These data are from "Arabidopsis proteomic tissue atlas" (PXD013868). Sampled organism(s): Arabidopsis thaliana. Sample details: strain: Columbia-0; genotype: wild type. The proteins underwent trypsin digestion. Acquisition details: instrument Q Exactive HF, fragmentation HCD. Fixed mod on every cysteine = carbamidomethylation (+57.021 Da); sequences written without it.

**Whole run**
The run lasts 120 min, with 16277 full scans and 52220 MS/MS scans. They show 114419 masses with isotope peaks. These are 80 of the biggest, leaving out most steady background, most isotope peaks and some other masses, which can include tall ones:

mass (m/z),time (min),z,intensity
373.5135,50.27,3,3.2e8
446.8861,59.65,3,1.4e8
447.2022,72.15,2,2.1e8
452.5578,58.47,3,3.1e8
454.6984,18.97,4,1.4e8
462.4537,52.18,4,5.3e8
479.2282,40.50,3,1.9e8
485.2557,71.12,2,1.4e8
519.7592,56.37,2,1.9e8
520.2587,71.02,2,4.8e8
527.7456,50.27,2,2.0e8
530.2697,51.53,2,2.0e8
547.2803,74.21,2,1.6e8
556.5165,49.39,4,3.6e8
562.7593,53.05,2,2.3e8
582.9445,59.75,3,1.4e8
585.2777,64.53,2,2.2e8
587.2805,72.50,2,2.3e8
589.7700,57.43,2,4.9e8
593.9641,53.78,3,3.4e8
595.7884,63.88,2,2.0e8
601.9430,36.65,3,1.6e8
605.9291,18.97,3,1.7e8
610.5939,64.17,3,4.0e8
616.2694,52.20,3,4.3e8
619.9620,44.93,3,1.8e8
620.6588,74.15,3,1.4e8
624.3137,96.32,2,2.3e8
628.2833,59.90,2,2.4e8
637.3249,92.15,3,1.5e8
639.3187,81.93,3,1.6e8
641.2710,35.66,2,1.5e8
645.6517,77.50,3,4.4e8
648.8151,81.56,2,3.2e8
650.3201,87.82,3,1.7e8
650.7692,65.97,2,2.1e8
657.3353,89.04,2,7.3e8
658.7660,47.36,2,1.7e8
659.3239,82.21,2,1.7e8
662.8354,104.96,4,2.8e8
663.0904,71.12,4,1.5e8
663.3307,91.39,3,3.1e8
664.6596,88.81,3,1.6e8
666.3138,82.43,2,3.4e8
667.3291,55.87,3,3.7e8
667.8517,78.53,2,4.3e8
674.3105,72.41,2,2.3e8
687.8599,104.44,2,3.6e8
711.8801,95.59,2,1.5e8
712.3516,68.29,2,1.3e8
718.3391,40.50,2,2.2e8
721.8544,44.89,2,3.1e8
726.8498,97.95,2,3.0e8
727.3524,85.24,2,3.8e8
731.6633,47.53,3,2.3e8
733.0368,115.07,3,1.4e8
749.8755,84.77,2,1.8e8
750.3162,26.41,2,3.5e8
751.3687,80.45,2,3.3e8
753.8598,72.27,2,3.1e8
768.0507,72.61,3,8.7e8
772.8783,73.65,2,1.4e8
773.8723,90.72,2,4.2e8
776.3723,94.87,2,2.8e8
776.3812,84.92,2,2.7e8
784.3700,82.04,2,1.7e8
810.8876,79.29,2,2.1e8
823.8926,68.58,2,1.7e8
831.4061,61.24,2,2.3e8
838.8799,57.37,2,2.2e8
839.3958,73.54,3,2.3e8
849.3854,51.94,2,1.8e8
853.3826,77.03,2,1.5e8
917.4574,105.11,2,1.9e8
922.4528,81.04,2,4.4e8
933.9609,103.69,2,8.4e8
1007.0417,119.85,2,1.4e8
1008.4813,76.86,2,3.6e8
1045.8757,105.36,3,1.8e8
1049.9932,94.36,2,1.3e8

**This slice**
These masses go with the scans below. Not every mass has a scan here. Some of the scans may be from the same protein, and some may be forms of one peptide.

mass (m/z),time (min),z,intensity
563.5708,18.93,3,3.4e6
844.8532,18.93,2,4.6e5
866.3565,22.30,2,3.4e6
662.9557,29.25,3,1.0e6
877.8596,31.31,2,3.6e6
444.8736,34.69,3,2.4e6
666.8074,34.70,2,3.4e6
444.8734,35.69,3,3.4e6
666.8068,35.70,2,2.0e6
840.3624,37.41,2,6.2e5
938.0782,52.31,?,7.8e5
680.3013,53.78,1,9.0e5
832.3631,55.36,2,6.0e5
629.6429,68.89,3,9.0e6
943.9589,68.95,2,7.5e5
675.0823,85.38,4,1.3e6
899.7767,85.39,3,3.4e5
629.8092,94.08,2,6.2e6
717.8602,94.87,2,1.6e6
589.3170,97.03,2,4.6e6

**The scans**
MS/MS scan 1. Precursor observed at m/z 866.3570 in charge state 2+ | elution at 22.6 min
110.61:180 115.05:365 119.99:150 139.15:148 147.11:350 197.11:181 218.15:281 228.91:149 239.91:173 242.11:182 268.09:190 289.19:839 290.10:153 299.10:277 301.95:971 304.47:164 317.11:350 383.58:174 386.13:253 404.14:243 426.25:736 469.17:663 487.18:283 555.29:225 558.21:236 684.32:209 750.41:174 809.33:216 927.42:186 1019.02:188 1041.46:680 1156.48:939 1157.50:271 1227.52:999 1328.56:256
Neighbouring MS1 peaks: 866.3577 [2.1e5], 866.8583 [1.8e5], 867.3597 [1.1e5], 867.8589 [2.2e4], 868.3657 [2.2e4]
Identified fragments: y1 +K 147.11, y2 +A 218.15, y3 +A 289.19, y4 +H 426.25, y5 +E 555.29, y6 +E 684.32, y8 +NE 927.42, y9 +N 1041.46, y10 +D 1156.48, y11 +A 1227.52, y12 +T 1328.56, y15^2 +SDS 809.33, b1 +(carb)-A 115.05, b3 +SD 317.11, b4 +S 404.14, b3-H2O 299.10, b4-H2O 386.13, b5-H2O 487.18, b6-H2O 558.21, int SDS 290.10
Match: (carb)-ASDSTADNNEEEHAAK [0.90]
From: TSK-associating protein 1 (TSA1, F4ICX9)

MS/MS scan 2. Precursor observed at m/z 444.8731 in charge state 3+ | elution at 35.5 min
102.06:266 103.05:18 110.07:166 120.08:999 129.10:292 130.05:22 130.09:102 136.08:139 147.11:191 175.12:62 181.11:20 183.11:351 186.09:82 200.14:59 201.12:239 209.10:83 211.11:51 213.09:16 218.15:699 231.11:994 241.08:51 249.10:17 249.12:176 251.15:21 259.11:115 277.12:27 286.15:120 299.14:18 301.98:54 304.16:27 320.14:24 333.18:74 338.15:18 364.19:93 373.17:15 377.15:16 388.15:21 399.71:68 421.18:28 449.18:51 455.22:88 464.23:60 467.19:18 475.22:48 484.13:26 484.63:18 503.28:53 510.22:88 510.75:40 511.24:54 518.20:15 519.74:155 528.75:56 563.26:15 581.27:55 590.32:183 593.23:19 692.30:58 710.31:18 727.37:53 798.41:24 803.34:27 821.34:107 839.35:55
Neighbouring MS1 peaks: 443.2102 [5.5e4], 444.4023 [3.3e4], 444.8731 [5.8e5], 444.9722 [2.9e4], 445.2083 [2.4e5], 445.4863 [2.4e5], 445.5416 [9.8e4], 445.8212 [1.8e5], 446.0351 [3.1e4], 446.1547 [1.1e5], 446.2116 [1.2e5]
Identified fragments: y1 +K 147.11, y2 +A 218.15, y3 +N(deam) 333.18, y5 +GI 503.28, y6 +S 590.32, y7 +H 727.37, y7^2 364.19, y8 +A 798.41, y8^2 399.71, y9^2 +E 464.23, y10^2 +E 528.75, b2 +EF 277.12, y1-H2O 129.10, y1-NH3 130.09, y2-H2O 200.14, y2-NH3 201.12, y9-H2O^2 455.22, y10-H2O^2 519.74, b2-H2O 259.11, b3-H2O 388.15, a1 102.06, a2 249.12, int AH-CO 181.11, int AH 209.10, int EAH-H2O 320.14, int EAH 338.15, int SGIN(deam) 373.17, int EEAH 467.19, immonium H 110.07, immonium F 120.08
Match: EFEEAHSGIN(deam)AK [0.99]
From: TSK-associating protein 1 (TSA1, F4ICX9)

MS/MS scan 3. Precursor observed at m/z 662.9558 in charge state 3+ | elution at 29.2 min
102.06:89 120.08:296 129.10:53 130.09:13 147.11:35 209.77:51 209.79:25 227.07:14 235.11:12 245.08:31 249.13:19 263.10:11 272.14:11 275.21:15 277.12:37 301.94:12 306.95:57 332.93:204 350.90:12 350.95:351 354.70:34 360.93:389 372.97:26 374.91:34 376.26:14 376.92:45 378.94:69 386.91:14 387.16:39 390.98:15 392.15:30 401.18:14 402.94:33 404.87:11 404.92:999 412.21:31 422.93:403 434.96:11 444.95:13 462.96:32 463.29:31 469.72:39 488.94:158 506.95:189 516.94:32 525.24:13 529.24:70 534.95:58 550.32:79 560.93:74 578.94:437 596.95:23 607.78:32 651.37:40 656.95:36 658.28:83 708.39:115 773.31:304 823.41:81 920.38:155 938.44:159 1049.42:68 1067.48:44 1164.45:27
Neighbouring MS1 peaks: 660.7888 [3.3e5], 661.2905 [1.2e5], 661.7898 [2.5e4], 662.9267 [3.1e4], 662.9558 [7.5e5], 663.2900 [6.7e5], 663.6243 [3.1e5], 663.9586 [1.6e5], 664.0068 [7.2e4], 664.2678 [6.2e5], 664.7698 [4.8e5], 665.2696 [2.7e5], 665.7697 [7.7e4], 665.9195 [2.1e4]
Identified fragments: y1 +K 147.11, y2 +K 275.21, y3 +T 376.26, y4 +S 463.29, y5 +S 550.32, y6 +T 651.37, y7 +G 708.39, y7^2 354.70, y8 +D 823.41, y8^2 412.21, y9 +D 938.44, y9^2 469.72, y10 +E 1067.48, y11^2 +F 607.78, b2 +DR 272.14, b3 +E 401.18, b4 +Q 529.24, b5 +E 658.28, b6 +D 773.31, b6^2 387.16, b7 +F 920.38, b8 +E 1049.42, b9 +D 1164.45, y1-H2O 129.10, y1-NH3 130.09, y10-H2O^2 525.24, p-H2O^3 656.95, int EDF 392.15, immonium E 102.06, immonium F 120.08
Match: DREQEDFEDDGTSSTKK [0.99]
From: DEUBAD domain-containing protein (AXX17_At3g39690, A0A178VGC6)

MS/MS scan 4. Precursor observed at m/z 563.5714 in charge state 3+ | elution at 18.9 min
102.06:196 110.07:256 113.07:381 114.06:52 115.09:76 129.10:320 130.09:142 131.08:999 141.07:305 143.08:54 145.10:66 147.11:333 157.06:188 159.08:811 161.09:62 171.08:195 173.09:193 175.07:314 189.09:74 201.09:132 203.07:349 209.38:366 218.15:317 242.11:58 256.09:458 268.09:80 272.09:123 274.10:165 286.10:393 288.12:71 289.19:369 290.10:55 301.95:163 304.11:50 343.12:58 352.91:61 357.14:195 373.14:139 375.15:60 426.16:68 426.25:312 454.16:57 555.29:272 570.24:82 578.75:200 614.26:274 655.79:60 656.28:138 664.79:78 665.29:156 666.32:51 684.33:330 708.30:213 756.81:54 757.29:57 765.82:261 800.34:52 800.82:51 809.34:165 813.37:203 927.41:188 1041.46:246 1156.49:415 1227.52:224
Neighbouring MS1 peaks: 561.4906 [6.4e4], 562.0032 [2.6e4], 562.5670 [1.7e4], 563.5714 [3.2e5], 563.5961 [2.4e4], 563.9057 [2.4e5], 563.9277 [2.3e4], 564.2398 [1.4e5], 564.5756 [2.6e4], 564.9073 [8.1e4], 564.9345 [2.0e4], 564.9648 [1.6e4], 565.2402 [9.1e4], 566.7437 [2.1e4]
Against scan 1, this peptide measures about 43.01 Da lighter. Recurring here: scan 1's y4, y5, y6, y8, y9, y10, y11 and y15^2. Moved by the same mass: that scan's b3 to 274.10.
Identified fragments: y1 +K 147.11, y2 +A 218.15, y3 +A 289.19, y3^2 145.10, y4 +H 426.25, y5 +E 555.29, y6 +E 684.33, y7 +E 813.37, y8 +N 927.41, y9 +N 1041.46, y10 +D 1156.49, y10^2 578.75, y11 +A 1227.52, y11^2 614.26, y12^2 +T 664.79, y13^2 +S 708.30, y14^2 +D 765.82, y15^2 +S 809.34, b2 +AS 159.08, b3 +D 274.10, y1-H2O 129.10, y1-NH3 130.09, y6-H2O 666.32, y10-NH3^2 570.24, y12-H2O^2 655.79, y12-NH3^2 656.28, y14-H2O^2 756.81, y15-NH3^2 800.82, b2-H2O 141.07, b3-H2O 256.09, b4-H2O 343.12, a2 131.08, int AA-CO 115.09, int AA 143.08, int ST-CO 161.09, int ST-H2O 171.08, int TA 173.09, int SD-CO 175.07, int ST 189.09, int SD 203.07, int SDS-H2O 272.09, int DST-H2O 286.10, int TAD 288.12, int SDS 290.10, int DST 304.11, int NEE 373.14, int DSTA 375.15, immonium E 102.06, immonium H 110.07
Match: ASDSTADNNEEEHAAK [0.99]
From: TSK-associating protein 1 (TSA1, F4ICX9)

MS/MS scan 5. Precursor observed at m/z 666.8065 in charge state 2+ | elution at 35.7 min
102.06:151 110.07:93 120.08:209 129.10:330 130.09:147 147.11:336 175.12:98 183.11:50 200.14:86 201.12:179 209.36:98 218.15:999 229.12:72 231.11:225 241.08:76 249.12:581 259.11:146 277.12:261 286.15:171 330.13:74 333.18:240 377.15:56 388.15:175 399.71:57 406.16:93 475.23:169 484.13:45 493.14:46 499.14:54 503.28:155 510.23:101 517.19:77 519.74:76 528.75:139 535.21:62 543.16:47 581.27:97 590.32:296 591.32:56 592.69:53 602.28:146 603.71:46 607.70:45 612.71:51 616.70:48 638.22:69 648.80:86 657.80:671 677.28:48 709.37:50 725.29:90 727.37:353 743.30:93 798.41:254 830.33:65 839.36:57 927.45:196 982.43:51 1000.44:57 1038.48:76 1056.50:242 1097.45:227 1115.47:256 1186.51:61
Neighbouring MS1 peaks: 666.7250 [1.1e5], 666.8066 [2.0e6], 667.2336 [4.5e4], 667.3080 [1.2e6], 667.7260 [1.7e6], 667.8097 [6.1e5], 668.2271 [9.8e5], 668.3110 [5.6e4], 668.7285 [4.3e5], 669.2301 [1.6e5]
Same neutral mass as scan 2, at another charge and at about the same time. Shared peaks include scan 2's y1, y2, y3, y5, y7, y8, y8^2 and y10^2.
Identified fragments: y1 +K 147.11, y2 +A 218.15, y3 +N(deam) 333.18, y5 +GI 503.28, y7 +HS 727.37, y8 +A 798.41, y8^2 399.71, y9 +E 927.45, y10 +E 1056.50, y10^2 528.75, y11^2 +F 602.28, b2 +EF 277.12, b3 +E 406.16, b6 +EAH 743.30, b7 +S 830.33, b9 +GI 1000.44, b10 +N(deam) 1115.47, b11 +A 1186.51, y1-H2O 129.10, y1-NH3 130.09, y2-H2O 200.14, y2-NH3 201.12, y7-H2O 709.37, y10-H2O 1038.48, y10-H2O^2 519.74, b3-H2O 388.15, b4-H2O 517.19, b6-H2O 725.29, b9-H2O 982.43, b10-H2O 1097.45, a1 102.06, a2 249.12, p-H2O^2 657.80, int IN(deam) 229.12, int EEA 330.13, immonium H 110.07, immonium F 120.08
Match: EFEEAHSGIN(deam)AK [0.99]
From: TSK-associating protein 1 (TSA1, F4ICX9)

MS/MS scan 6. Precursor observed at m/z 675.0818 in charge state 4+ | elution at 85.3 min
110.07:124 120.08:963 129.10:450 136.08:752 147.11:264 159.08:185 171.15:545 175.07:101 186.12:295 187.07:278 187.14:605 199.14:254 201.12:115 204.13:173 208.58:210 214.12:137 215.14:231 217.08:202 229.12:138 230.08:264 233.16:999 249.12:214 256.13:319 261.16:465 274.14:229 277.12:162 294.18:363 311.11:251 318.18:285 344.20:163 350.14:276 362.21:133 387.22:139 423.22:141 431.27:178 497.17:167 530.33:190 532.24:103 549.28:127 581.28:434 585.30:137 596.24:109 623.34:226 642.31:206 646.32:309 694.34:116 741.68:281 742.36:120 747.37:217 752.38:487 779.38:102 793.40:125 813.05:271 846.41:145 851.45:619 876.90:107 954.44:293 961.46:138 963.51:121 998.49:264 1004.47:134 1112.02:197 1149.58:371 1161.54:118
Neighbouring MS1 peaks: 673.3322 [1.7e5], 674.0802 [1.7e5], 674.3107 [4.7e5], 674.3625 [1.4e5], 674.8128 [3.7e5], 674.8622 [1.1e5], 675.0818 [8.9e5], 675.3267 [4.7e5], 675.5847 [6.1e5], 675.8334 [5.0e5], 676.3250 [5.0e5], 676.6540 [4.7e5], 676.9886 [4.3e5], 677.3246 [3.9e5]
Identified fragments: y1 +K 147.11, y2 +G 204.13, y3 +N 318.18, y5 +VI 530.33, y14^2 846.41, y16^2 +SE 954.44, y19^2 +SEV 1112.02, y19^3 741.68, y20^3 +L 779.38, y21^3 +T 813.05, b2 +IF 261.16, b3 +T 362.21, y1-H2O 129.10, y2-H2O 186.12, b3-H2O 344.20, a2 233.16, immonium H 110.07, immonium F 120.08
Match: IFTLSEVSEHNQAHDCWIVINGK [0.90]
From: Cytochrome b5 isoform B (CYTB5-B, O48845)

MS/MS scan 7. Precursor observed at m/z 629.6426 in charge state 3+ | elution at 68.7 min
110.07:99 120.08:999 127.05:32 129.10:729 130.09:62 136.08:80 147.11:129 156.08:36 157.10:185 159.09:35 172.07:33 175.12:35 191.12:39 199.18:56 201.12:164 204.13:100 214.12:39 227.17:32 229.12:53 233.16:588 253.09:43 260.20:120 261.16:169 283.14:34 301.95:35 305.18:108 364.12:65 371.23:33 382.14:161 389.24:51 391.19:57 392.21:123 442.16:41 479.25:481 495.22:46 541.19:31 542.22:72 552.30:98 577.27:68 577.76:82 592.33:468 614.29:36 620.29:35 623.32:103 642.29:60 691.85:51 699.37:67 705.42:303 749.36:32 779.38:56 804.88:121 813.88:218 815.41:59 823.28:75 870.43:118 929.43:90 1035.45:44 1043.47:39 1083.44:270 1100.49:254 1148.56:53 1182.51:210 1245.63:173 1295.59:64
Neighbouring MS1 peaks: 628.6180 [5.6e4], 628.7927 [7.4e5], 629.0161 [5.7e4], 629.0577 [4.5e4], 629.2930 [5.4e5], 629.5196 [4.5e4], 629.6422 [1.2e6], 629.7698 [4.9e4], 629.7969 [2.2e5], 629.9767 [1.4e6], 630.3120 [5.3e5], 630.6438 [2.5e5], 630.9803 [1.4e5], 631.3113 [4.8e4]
Identified fragments: y1 +K 147.11, y2 +G 204.13, y3 +T 305.18, y4 +S 392.21, y5 +S 479.25, y6 +L 592.33, y7 +L 705.42, y13 1245.63, y13^2 623.32, y14^2 +H 691.85, y15^2 +D 749.36, y16^2 +E 813.88, y17^2 +L 870.43, b2 +FL 261.16, b5 +EDH 642.29, b10 1083.44, b10^2 542.22, b11 +V 1182.51, b12 +L 1295.59, y1-H2O 129.10, y1-NH3 130.09, y16-H2O^2 804.88, a2 233.16, a5 614.29, int LL-CO 199.18, int LS 201.12, int LL 227.17, int DH 253.09, int EDH-H2O 364.12, int EDH 382.14, int PGGDD 442.16, int LEDH 495.22, immonium H 110.07, immonium F 120.08
Match: FLEDHPGGDDVLLSSTGK [0.99]
From: Cytochrome b5 isoform B (CYTB5-B, O48845)
Probable co-eluting peptide: GVGNDDFYELK (2+), giving b2 157.10, b3 214.12, y2 260.20, y3 389.24, y4 552.30, y5 699.37, y8 1043.47, y9 1100.49

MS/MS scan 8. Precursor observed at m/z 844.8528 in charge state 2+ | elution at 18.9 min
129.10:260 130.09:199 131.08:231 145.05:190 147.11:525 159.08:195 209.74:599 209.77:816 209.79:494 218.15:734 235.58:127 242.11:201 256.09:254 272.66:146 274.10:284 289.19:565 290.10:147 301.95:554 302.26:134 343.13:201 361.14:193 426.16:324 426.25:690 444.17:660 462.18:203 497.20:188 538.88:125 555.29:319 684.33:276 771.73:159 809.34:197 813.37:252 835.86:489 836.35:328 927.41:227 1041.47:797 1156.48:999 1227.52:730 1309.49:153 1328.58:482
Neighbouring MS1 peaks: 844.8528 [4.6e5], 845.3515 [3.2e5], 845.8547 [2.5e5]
The same neutral mass as scan 4, in a different charge state and at about the same time. Recurring here: scan 4's y5, y6, y7, y8, y9, y10, y11 and y15^2.
Identified fragments: y1 +K 147.11, y2 +A 218.15, y3 +A 289.19, y4 +H 426.25, y5 +E 555.29, y6 +E 684.33, y7 +E 813.37, y8 +N 927.41, y9 +N 1041.47, y10 +D 1156.48, y11 +A 1227.52, y12 +T 1328.58, y15^2 +SDS 809.34, b2 +AS 159.08, b3 +D 274.10, b4 +S 361.14, b5 +T 462.18, y1-H2O 129.10, y1-NH3 130.09, b3-H2O 256.09, b4-H2O 343.13, b5-H2O 444.17, a2 131.08, p-H2O^2 835.86, p-NH3^2 836.35, int SDS 290.10
Match: ASDSTADNNEEEHAAK [0.99]
From: TSK-associating protein 1 (TSA1, F4ICX9)

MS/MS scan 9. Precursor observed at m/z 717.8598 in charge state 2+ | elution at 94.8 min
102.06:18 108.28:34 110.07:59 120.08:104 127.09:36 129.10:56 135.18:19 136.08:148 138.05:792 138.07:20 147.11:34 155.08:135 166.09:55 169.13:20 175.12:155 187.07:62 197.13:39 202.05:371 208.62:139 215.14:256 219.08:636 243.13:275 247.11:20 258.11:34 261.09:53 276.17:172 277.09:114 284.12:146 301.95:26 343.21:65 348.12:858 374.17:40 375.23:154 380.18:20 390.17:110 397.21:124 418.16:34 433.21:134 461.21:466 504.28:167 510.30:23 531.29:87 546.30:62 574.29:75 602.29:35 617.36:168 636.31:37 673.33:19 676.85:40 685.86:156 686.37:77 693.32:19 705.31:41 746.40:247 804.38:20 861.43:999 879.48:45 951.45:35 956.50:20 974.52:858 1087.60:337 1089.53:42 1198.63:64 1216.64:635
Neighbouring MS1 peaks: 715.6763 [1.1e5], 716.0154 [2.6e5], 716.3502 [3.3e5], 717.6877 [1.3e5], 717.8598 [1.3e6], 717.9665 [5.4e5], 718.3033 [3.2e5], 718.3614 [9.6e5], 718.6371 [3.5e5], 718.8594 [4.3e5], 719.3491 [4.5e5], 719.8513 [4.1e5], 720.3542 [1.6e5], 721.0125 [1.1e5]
Identified fragments: y1 +R 175.12, y2 +T 276.17, y3 +V 375.23, y4 +E 504.28, y5 +L 617.36, y6 +E 746.40, y7 +D 861.43, y8 +I 974.52, y9 +L 1087.60, y10 +E 1216.64, b2 +AM(ox) 219.08, b3 +E 348.12, b4 +L 461.21, b5 +I 574.29, y8-H2O 956.50, y10-H2O 1198.63, b2-CH4SO 155.08, b3-CH4SO 284.12, b4-CH4SO 397.21, b5-CH4SO 510.30, a4 433.21, a5 546.30, p-CH4SO^2 685.86, int EL-CO 215.14, int EL 243.13, int M(ox)E 277.09, int M(ox)EL 390.17, immonium E 102.06
Match: AM(ox)ELIDELEVTR [0.99]
From: Anthranilate synthase alpha subunit 2, chloroplastic (ASA2, P32069)

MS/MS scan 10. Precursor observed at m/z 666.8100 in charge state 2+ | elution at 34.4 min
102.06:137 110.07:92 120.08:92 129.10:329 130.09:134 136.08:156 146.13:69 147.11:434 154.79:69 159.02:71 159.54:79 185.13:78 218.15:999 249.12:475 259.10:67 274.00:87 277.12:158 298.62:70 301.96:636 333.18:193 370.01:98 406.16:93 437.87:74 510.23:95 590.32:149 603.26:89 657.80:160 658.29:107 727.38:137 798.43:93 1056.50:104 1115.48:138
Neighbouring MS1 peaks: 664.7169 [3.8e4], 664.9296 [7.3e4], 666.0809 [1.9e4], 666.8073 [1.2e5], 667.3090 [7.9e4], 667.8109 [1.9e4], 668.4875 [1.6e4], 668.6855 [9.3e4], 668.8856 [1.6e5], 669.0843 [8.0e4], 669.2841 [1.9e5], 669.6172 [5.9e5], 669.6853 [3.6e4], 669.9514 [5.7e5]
The same precursor as scan 5. Shared peaks include that scan's b2, b3, b10, y1, y2, y3, y7 and y10.
Identified fragments: y1 +K 147.11, y2 +A 218.15, y3 +N(deam) 333.18, y6 +SGI 590.32, y7 +H 727.38, y10 +EEA 1056.50, b2 +EF 277.12, b3 +E 406.16, b10 1115.48, y1-H2O 129.10, y1-NH3 130.09, a1 102.06, a2 249.12, p-H2O^2 657.80, p-NH3^2 658.29, immonium H 110.07, immonium F 120.08
Match: EFEEAHSGIN(deam)AK [0.99]
From: TSK-associating protein 1 (TSA1, F4ICX9)

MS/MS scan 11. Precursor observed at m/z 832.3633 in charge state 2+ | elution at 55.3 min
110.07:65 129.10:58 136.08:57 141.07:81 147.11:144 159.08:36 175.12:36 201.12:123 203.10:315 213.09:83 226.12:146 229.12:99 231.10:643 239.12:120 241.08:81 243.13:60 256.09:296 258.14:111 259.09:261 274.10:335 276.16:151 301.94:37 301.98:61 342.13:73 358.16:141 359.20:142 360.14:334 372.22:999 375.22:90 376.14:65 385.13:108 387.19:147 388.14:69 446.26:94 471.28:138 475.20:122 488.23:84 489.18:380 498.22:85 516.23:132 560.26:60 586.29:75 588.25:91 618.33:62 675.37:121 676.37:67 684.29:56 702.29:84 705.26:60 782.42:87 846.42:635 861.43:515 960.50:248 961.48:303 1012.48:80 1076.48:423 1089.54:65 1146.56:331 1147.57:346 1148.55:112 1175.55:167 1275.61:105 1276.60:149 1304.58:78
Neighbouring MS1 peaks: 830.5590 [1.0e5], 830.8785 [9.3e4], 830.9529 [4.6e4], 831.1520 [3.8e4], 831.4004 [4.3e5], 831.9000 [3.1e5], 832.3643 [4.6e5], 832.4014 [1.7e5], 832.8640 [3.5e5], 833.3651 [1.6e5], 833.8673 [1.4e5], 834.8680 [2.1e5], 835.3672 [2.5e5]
Identified fragments: y1 +K 147.11, y3 +PQ 372.22, y5 +M(ox)V 618.33, y7 +PM 846.42, y9 +DD 1076.48, y10 +V 1175.55, y11 +E 1304.58, b2 +TE 231.10, b3 +E 360.14, b4 +E 489.18, b5 +V 588.25, y1-H2O 129.10, y2-NH3 258.14, y7-CH4SO 782.42, y9-CH4SO 1012.48, b2-H2O 213.09, b3-H2O 342.13, a2 203.10, a5 560.26, int EV-CO 201.12, int PQ 226.12, int EV 229.12, int EE-H2O 241.08, int EE 259.09, int EEV 358.16, int PMM(ox) 376.14, int EEE 388.14, int PMM(ox)V 475.20
Match: TEEEVDDPMM(ox)VPQK [0.95]
From: Anthranilate synthase alpha subunit 2, chloroplastic (ASA2, P32069)
Probable co-eluting peptide: GTDLEGEVGETQAVEK (2+), giving b2 159.08, b3 274.10, y2 276.16, y3 375.22, b4 387.19, y4 446.26, b5 516.23, b7 702.29, y8 861.43, y9 960.50, y10 1089.54, y11 1146.56, y12 1275.61

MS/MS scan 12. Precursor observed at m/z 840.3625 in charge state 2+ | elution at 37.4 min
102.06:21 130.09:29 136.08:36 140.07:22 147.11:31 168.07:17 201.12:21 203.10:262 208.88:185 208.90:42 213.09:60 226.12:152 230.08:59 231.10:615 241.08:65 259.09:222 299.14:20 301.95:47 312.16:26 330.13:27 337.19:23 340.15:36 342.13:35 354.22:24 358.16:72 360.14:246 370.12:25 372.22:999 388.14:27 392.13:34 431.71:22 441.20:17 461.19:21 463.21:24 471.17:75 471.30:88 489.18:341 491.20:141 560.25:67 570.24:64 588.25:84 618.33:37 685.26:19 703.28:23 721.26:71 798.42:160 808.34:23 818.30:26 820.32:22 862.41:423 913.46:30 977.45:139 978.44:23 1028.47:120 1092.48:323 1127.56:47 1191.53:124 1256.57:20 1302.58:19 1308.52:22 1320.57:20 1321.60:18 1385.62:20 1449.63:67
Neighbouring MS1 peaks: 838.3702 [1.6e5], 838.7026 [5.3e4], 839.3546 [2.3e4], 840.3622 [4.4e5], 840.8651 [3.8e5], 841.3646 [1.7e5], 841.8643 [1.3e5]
Against scan 11, the neutral mass is about 16.00 Da heavier. The peaks in common include that scan's b2, b3, b4, b5, y1, y3 and y5. Shifted by that mass: scan 11's y7 to 862.41, y9 to 1092.48, y10 to 1191.53, y11 to 1320.57.
Identified fragments: y1 +K 147.11, y3 +PQ 372.22, y4 +V 471.30, y5 +M(ox) 618.33, y7 +PM(ox) 862.41, y7^2 431.71, y8 +D 977.45, y9 +D 1092.48, y10 +V 1191.53, y11 +E 1320.57, y12 +E 1449.63, b2 +TE 231.10, b3 +E 360.14, b4 +E 489.18, b5 +V 588.25, b6 +D 703.28, b7 +D 818.30, b11 1308.52, y1-NH3 130.09, y3-H2O 354.22, y7-CH4SO 798.42, y9-CH4SO 1028.47, y11-H2O 1302.58, y12-CH4SO 1385.62, b2-H2O 213.09, b3-H2O 342.13, b4-H2O 471.17, b5-H2O 570.24, b6-H2O 685.26, a2 203.10, a5 560.25, int PQ 226.12, int EE-H2O 241.08, int EE 259.09, int VDD 330.13, int EEV-H2O 340.15, int EEV 358.16, int PM(ox)M(ox) 392.13, int PM(ox)M(ox)V 491.20, immonium E 102.06
Match: TEEEVDDPM(ox)M(ox)VPQK [0.99]
From: Anthranilate synthase alpha subunit 2, chloroplastic (ASA2, P32069)

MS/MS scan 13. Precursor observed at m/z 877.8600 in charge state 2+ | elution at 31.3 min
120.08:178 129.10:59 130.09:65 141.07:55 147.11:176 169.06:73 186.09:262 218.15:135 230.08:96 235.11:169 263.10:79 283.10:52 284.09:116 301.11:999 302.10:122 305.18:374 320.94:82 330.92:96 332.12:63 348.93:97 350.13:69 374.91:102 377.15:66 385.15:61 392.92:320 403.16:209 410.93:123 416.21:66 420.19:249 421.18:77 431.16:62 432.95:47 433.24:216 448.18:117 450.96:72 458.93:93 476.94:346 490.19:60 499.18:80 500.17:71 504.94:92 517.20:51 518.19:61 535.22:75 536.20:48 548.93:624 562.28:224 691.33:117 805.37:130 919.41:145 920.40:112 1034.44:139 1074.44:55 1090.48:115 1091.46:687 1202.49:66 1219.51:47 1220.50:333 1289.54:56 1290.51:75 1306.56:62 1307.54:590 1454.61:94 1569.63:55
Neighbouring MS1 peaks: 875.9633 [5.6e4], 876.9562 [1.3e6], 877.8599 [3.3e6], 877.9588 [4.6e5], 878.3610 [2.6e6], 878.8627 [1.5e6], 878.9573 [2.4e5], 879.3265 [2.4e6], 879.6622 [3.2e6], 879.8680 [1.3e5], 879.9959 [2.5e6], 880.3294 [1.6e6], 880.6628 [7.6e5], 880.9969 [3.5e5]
Identified fragments: y1 +K 147.11, y2 +A 218.15, y3 +S 305.18, y4 +Q 433.24, y5 +E 562.28, y6 +E 691.33, y7 +N 805.37, y8 +D 920.40, y9 +N 1034.44, y10 +G 1091.46, y11 +E 1220.50, y12 +S 1307.54, y13 +F 1454.61, y14 +D 1569.63, b2 +AN 186.09, b3 +D 301.11, b4 +F 448.18, b5 +S 535.22, y1-H2O 129.10, y1-NH3 130.09, y4-NH3 416.21, y10-NH3 1074.44, y11-H2O 1202.49, y12-NH3 1290.51, b2-NH3 169.06, b3-H2O 283.10, b3-NH3 284.09, b4-NH3 431.16, b5-H2O 517.20, b5-NH3 518.19, a4 420.19, int ND 230.08, int FS 235.11, int DF 263.10, int DFS-H2O 332.12, int DFS 350.13, int NDF 377.15, immonium F 120.08
Match: ANDFSEGNDNEEQSAK [0.99]
From: TSK-associating protein 1 (TSA1, F4ICX9) (or a close relative)

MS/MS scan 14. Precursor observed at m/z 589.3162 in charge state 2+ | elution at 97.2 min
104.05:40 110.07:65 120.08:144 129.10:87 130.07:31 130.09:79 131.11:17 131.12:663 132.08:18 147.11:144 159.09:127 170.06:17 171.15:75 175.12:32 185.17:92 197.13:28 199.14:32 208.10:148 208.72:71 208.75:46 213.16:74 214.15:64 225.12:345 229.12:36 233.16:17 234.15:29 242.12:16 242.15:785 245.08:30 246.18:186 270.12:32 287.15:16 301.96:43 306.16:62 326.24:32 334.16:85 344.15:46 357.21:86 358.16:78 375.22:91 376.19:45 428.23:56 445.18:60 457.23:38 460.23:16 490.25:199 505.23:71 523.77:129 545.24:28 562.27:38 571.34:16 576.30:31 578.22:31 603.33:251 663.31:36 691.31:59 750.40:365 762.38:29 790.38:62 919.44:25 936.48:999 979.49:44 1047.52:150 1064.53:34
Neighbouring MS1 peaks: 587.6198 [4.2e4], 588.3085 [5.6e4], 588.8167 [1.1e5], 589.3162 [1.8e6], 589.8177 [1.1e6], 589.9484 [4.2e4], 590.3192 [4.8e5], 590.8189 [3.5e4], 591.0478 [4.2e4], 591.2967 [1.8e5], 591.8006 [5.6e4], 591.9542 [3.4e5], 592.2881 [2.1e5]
Identified fragments: y1 +K 147.11, y2 +V 246.18, y3 +E 375.22, y4 +D 490.25, y5 +L 603.33, y6 +F 750.40, y7 +W 936.48, y8 +Q 1064.53, b2 +LQ 242.15, b3 +W 428.23, y1-H2O 129.10, y1-NH3 130.09, y3-H2O 357.21, y7-NH3^2 460.23, y8-NH3 1047.52, y8-H2O^2 523.77, b2-NH3 225.12, a2 214.15, int LD 229.12, int DE 245.08, int WF-CO 306.16, int WF 334.16, int DEV 344.15, int LDE 358.16, int FLD 376.19, int LDEV 457.23, int FLDE 505.23, int WFLD 562.27, immonium F 120.08, immonium W 159.09
Match: LQWFLDEVK [0.99]
From: Diaminopimelate decarboxylase 2, chloroplastic (LYSA2, Q94A94)

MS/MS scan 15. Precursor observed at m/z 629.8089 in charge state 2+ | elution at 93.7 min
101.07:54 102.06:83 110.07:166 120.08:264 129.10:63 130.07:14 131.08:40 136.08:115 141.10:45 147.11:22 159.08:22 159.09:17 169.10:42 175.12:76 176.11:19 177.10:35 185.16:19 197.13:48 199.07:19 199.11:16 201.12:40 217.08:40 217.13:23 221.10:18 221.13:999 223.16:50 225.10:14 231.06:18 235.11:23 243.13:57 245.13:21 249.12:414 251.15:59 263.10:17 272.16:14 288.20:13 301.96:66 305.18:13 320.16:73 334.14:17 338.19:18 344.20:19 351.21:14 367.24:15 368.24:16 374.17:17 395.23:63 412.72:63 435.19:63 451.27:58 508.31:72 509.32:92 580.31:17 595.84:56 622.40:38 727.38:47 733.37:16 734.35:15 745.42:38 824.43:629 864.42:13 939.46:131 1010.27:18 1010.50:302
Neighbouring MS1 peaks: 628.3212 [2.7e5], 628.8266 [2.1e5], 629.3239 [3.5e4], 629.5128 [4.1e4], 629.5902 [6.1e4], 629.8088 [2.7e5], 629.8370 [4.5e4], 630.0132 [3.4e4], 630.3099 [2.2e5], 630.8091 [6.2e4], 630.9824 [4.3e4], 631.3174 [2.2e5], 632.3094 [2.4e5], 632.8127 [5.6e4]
Identified fragments: y1 +R 175.12, y2 +Y 338.19, y3 +I 451.27, y4 +E 580.31, y5 +F 727.38, y6 +P 824.43, y6^2 412.72, y7 +D 939.46, y8 +A 1010.50, b2 +TF 249.12, b3 +A 320.16, b4 +D 435.19, a2 221.13, int PF-CO 217.13, int EI 243.13, int PF 245.13, int FAD 334.14, immonium E 102.06, immonium F 120.08, immonium Y 136.08
Match: TFADPFEIYR [0.99]
From: Anthranilate synthase alpha subunit 2, chloroplastic (ASA2, P32069)

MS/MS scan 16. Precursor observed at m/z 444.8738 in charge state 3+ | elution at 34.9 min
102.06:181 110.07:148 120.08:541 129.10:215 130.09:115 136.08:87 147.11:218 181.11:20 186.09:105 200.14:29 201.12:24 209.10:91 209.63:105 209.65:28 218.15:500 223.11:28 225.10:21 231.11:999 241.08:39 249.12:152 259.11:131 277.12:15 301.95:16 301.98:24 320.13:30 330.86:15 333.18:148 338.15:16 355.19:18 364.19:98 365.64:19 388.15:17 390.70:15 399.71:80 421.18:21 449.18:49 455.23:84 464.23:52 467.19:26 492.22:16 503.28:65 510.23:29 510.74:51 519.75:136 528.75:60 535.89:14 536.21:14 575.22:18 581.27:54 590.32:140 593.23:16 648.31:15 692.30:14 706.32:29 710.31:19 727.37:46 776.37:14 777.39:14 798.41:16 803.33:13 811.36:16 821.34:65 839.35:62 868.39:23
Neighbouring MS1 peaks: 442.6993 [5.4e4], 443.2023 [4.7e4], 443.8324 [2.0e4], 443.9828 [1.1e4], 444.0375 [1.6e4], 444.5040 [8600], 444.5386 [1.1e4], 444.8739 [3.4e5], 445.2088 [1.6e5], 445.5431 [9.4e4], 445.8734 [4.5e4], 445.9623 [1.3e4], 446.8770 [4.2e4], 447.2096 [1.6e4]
Same neutral mass as scan 5, at another charge. Shared peaks include scan 5's y1, y2, y3, y5, y7, y8, y8^2 and y10^2.
Identified fragments: y1 +K 147.11, y2 +A 218.15, y3 +N(deam) 333.18, y5 +GI 503.28, y6 +S 590.32, y7 +H 727.37, y7^2 364.19, y8 +A 798.41, y8^2 399.71, y9^2 +E 464.23, y10^2 +E 528.75, b2 +EF 277.12, y1-H2O 129.10, y1-NH3 130.09, y2-H2O 200.14, y2-NH3 201.12, y7-H2O^2 355.19, y8-H2O^2 390.70, y9-H2O^2 455.23, y10-H2O^2 519.75, b2-H2O 259.11, b3-H2O 388.15, a1 102.06, a2 249.12, int AH-CO 181.11, int AH 209.10, int HS 225.10, int EAH-H2O 320.13, int EAH 338.15, int EEAH 467.19, immonium H 110.07, immonium F 120.08
Match: EFEEAHSGIN(deam)AK [0.99]
From: TSK-associating protein 1 (TSA1, F4ICX9)

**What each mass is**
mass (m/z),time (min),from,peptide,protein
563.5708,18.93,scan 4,ASDSTADNNEEEHAAK,TSA1
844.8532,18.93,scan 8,ASDSTADNNEEEHAAK,TSA1
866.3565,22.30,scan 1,(carb)-ASDSTADNNEEEHAAK,TSA1
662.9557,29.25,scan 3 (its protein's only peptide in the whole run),DREQEDFEDDGTSSTKK,DEUBAD domain-containing protein (A0A178VGC6) (rests on one peptide)
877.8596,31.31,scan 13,ANDFSEGNDNEEQSAK,TSA1 (or a close relative)
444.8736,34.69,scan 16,EFEEAHSGIN(deam)AK,TSA1
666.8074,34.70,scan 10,EFEEAHSGIN(deam)AK,TSA1
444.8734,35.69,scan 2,EFEEAHSGIN(deam)AK,TSA1
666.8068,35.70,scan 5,EFEEAHSGIN(deam)AK,TSA1
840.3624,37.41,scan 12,TEEEVDDPM(ox)M(ox)VPQK,ASA2
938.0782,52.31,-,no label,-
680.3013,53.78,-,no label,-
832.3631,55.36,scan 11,TEEEVDDPMM(ox)VPQK,ASA2
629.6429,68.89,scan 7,FLEDHPGGDDVLLSSTGK,CYTB5-B
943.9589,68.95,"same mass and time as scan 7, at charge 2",FLEDHPGGDDVLLSSTGK,CYTB5-B
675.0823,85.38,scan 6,IFTLSEVSEHNQAHDCWIVINGK,CYTB5-B
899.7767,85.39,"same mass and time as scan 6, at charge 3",IFTLSEVSEHNQAHDCWIVINGK,CYTB5-B
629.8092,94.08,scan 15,TFADPFEIYR,ASA2
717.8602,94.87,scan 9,AM(ox)ELIDELEVTR,ASA2
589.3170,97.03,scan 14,LQWFLDEVK,LYSA2

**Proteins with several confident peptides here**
- Scans 1, 2, 4, 5, 8, 10, 13 and 16: 3 peptides of TSK-associating protein 1 (TSA1, F4ICX9). These scans cover residues 281-296, 395-410 and 457-468 of its 759 residues. 1 of the peptides could also come from a close relative.
- Scans 6 and 7: 2 peptides of Cytochrome b5 isoform B (CYTB5-B, O48845). These scans cover residues 7-29 and 36-53 of its 134 residues.
- Scans 9, 11, 12 and 15: 3 peptides of Anthranilate synthase alpha subunit 2, chloroplastic (ASA2, P32069). These scans cover residues 172-185, 351-360 and 504-515 of its 621 residues.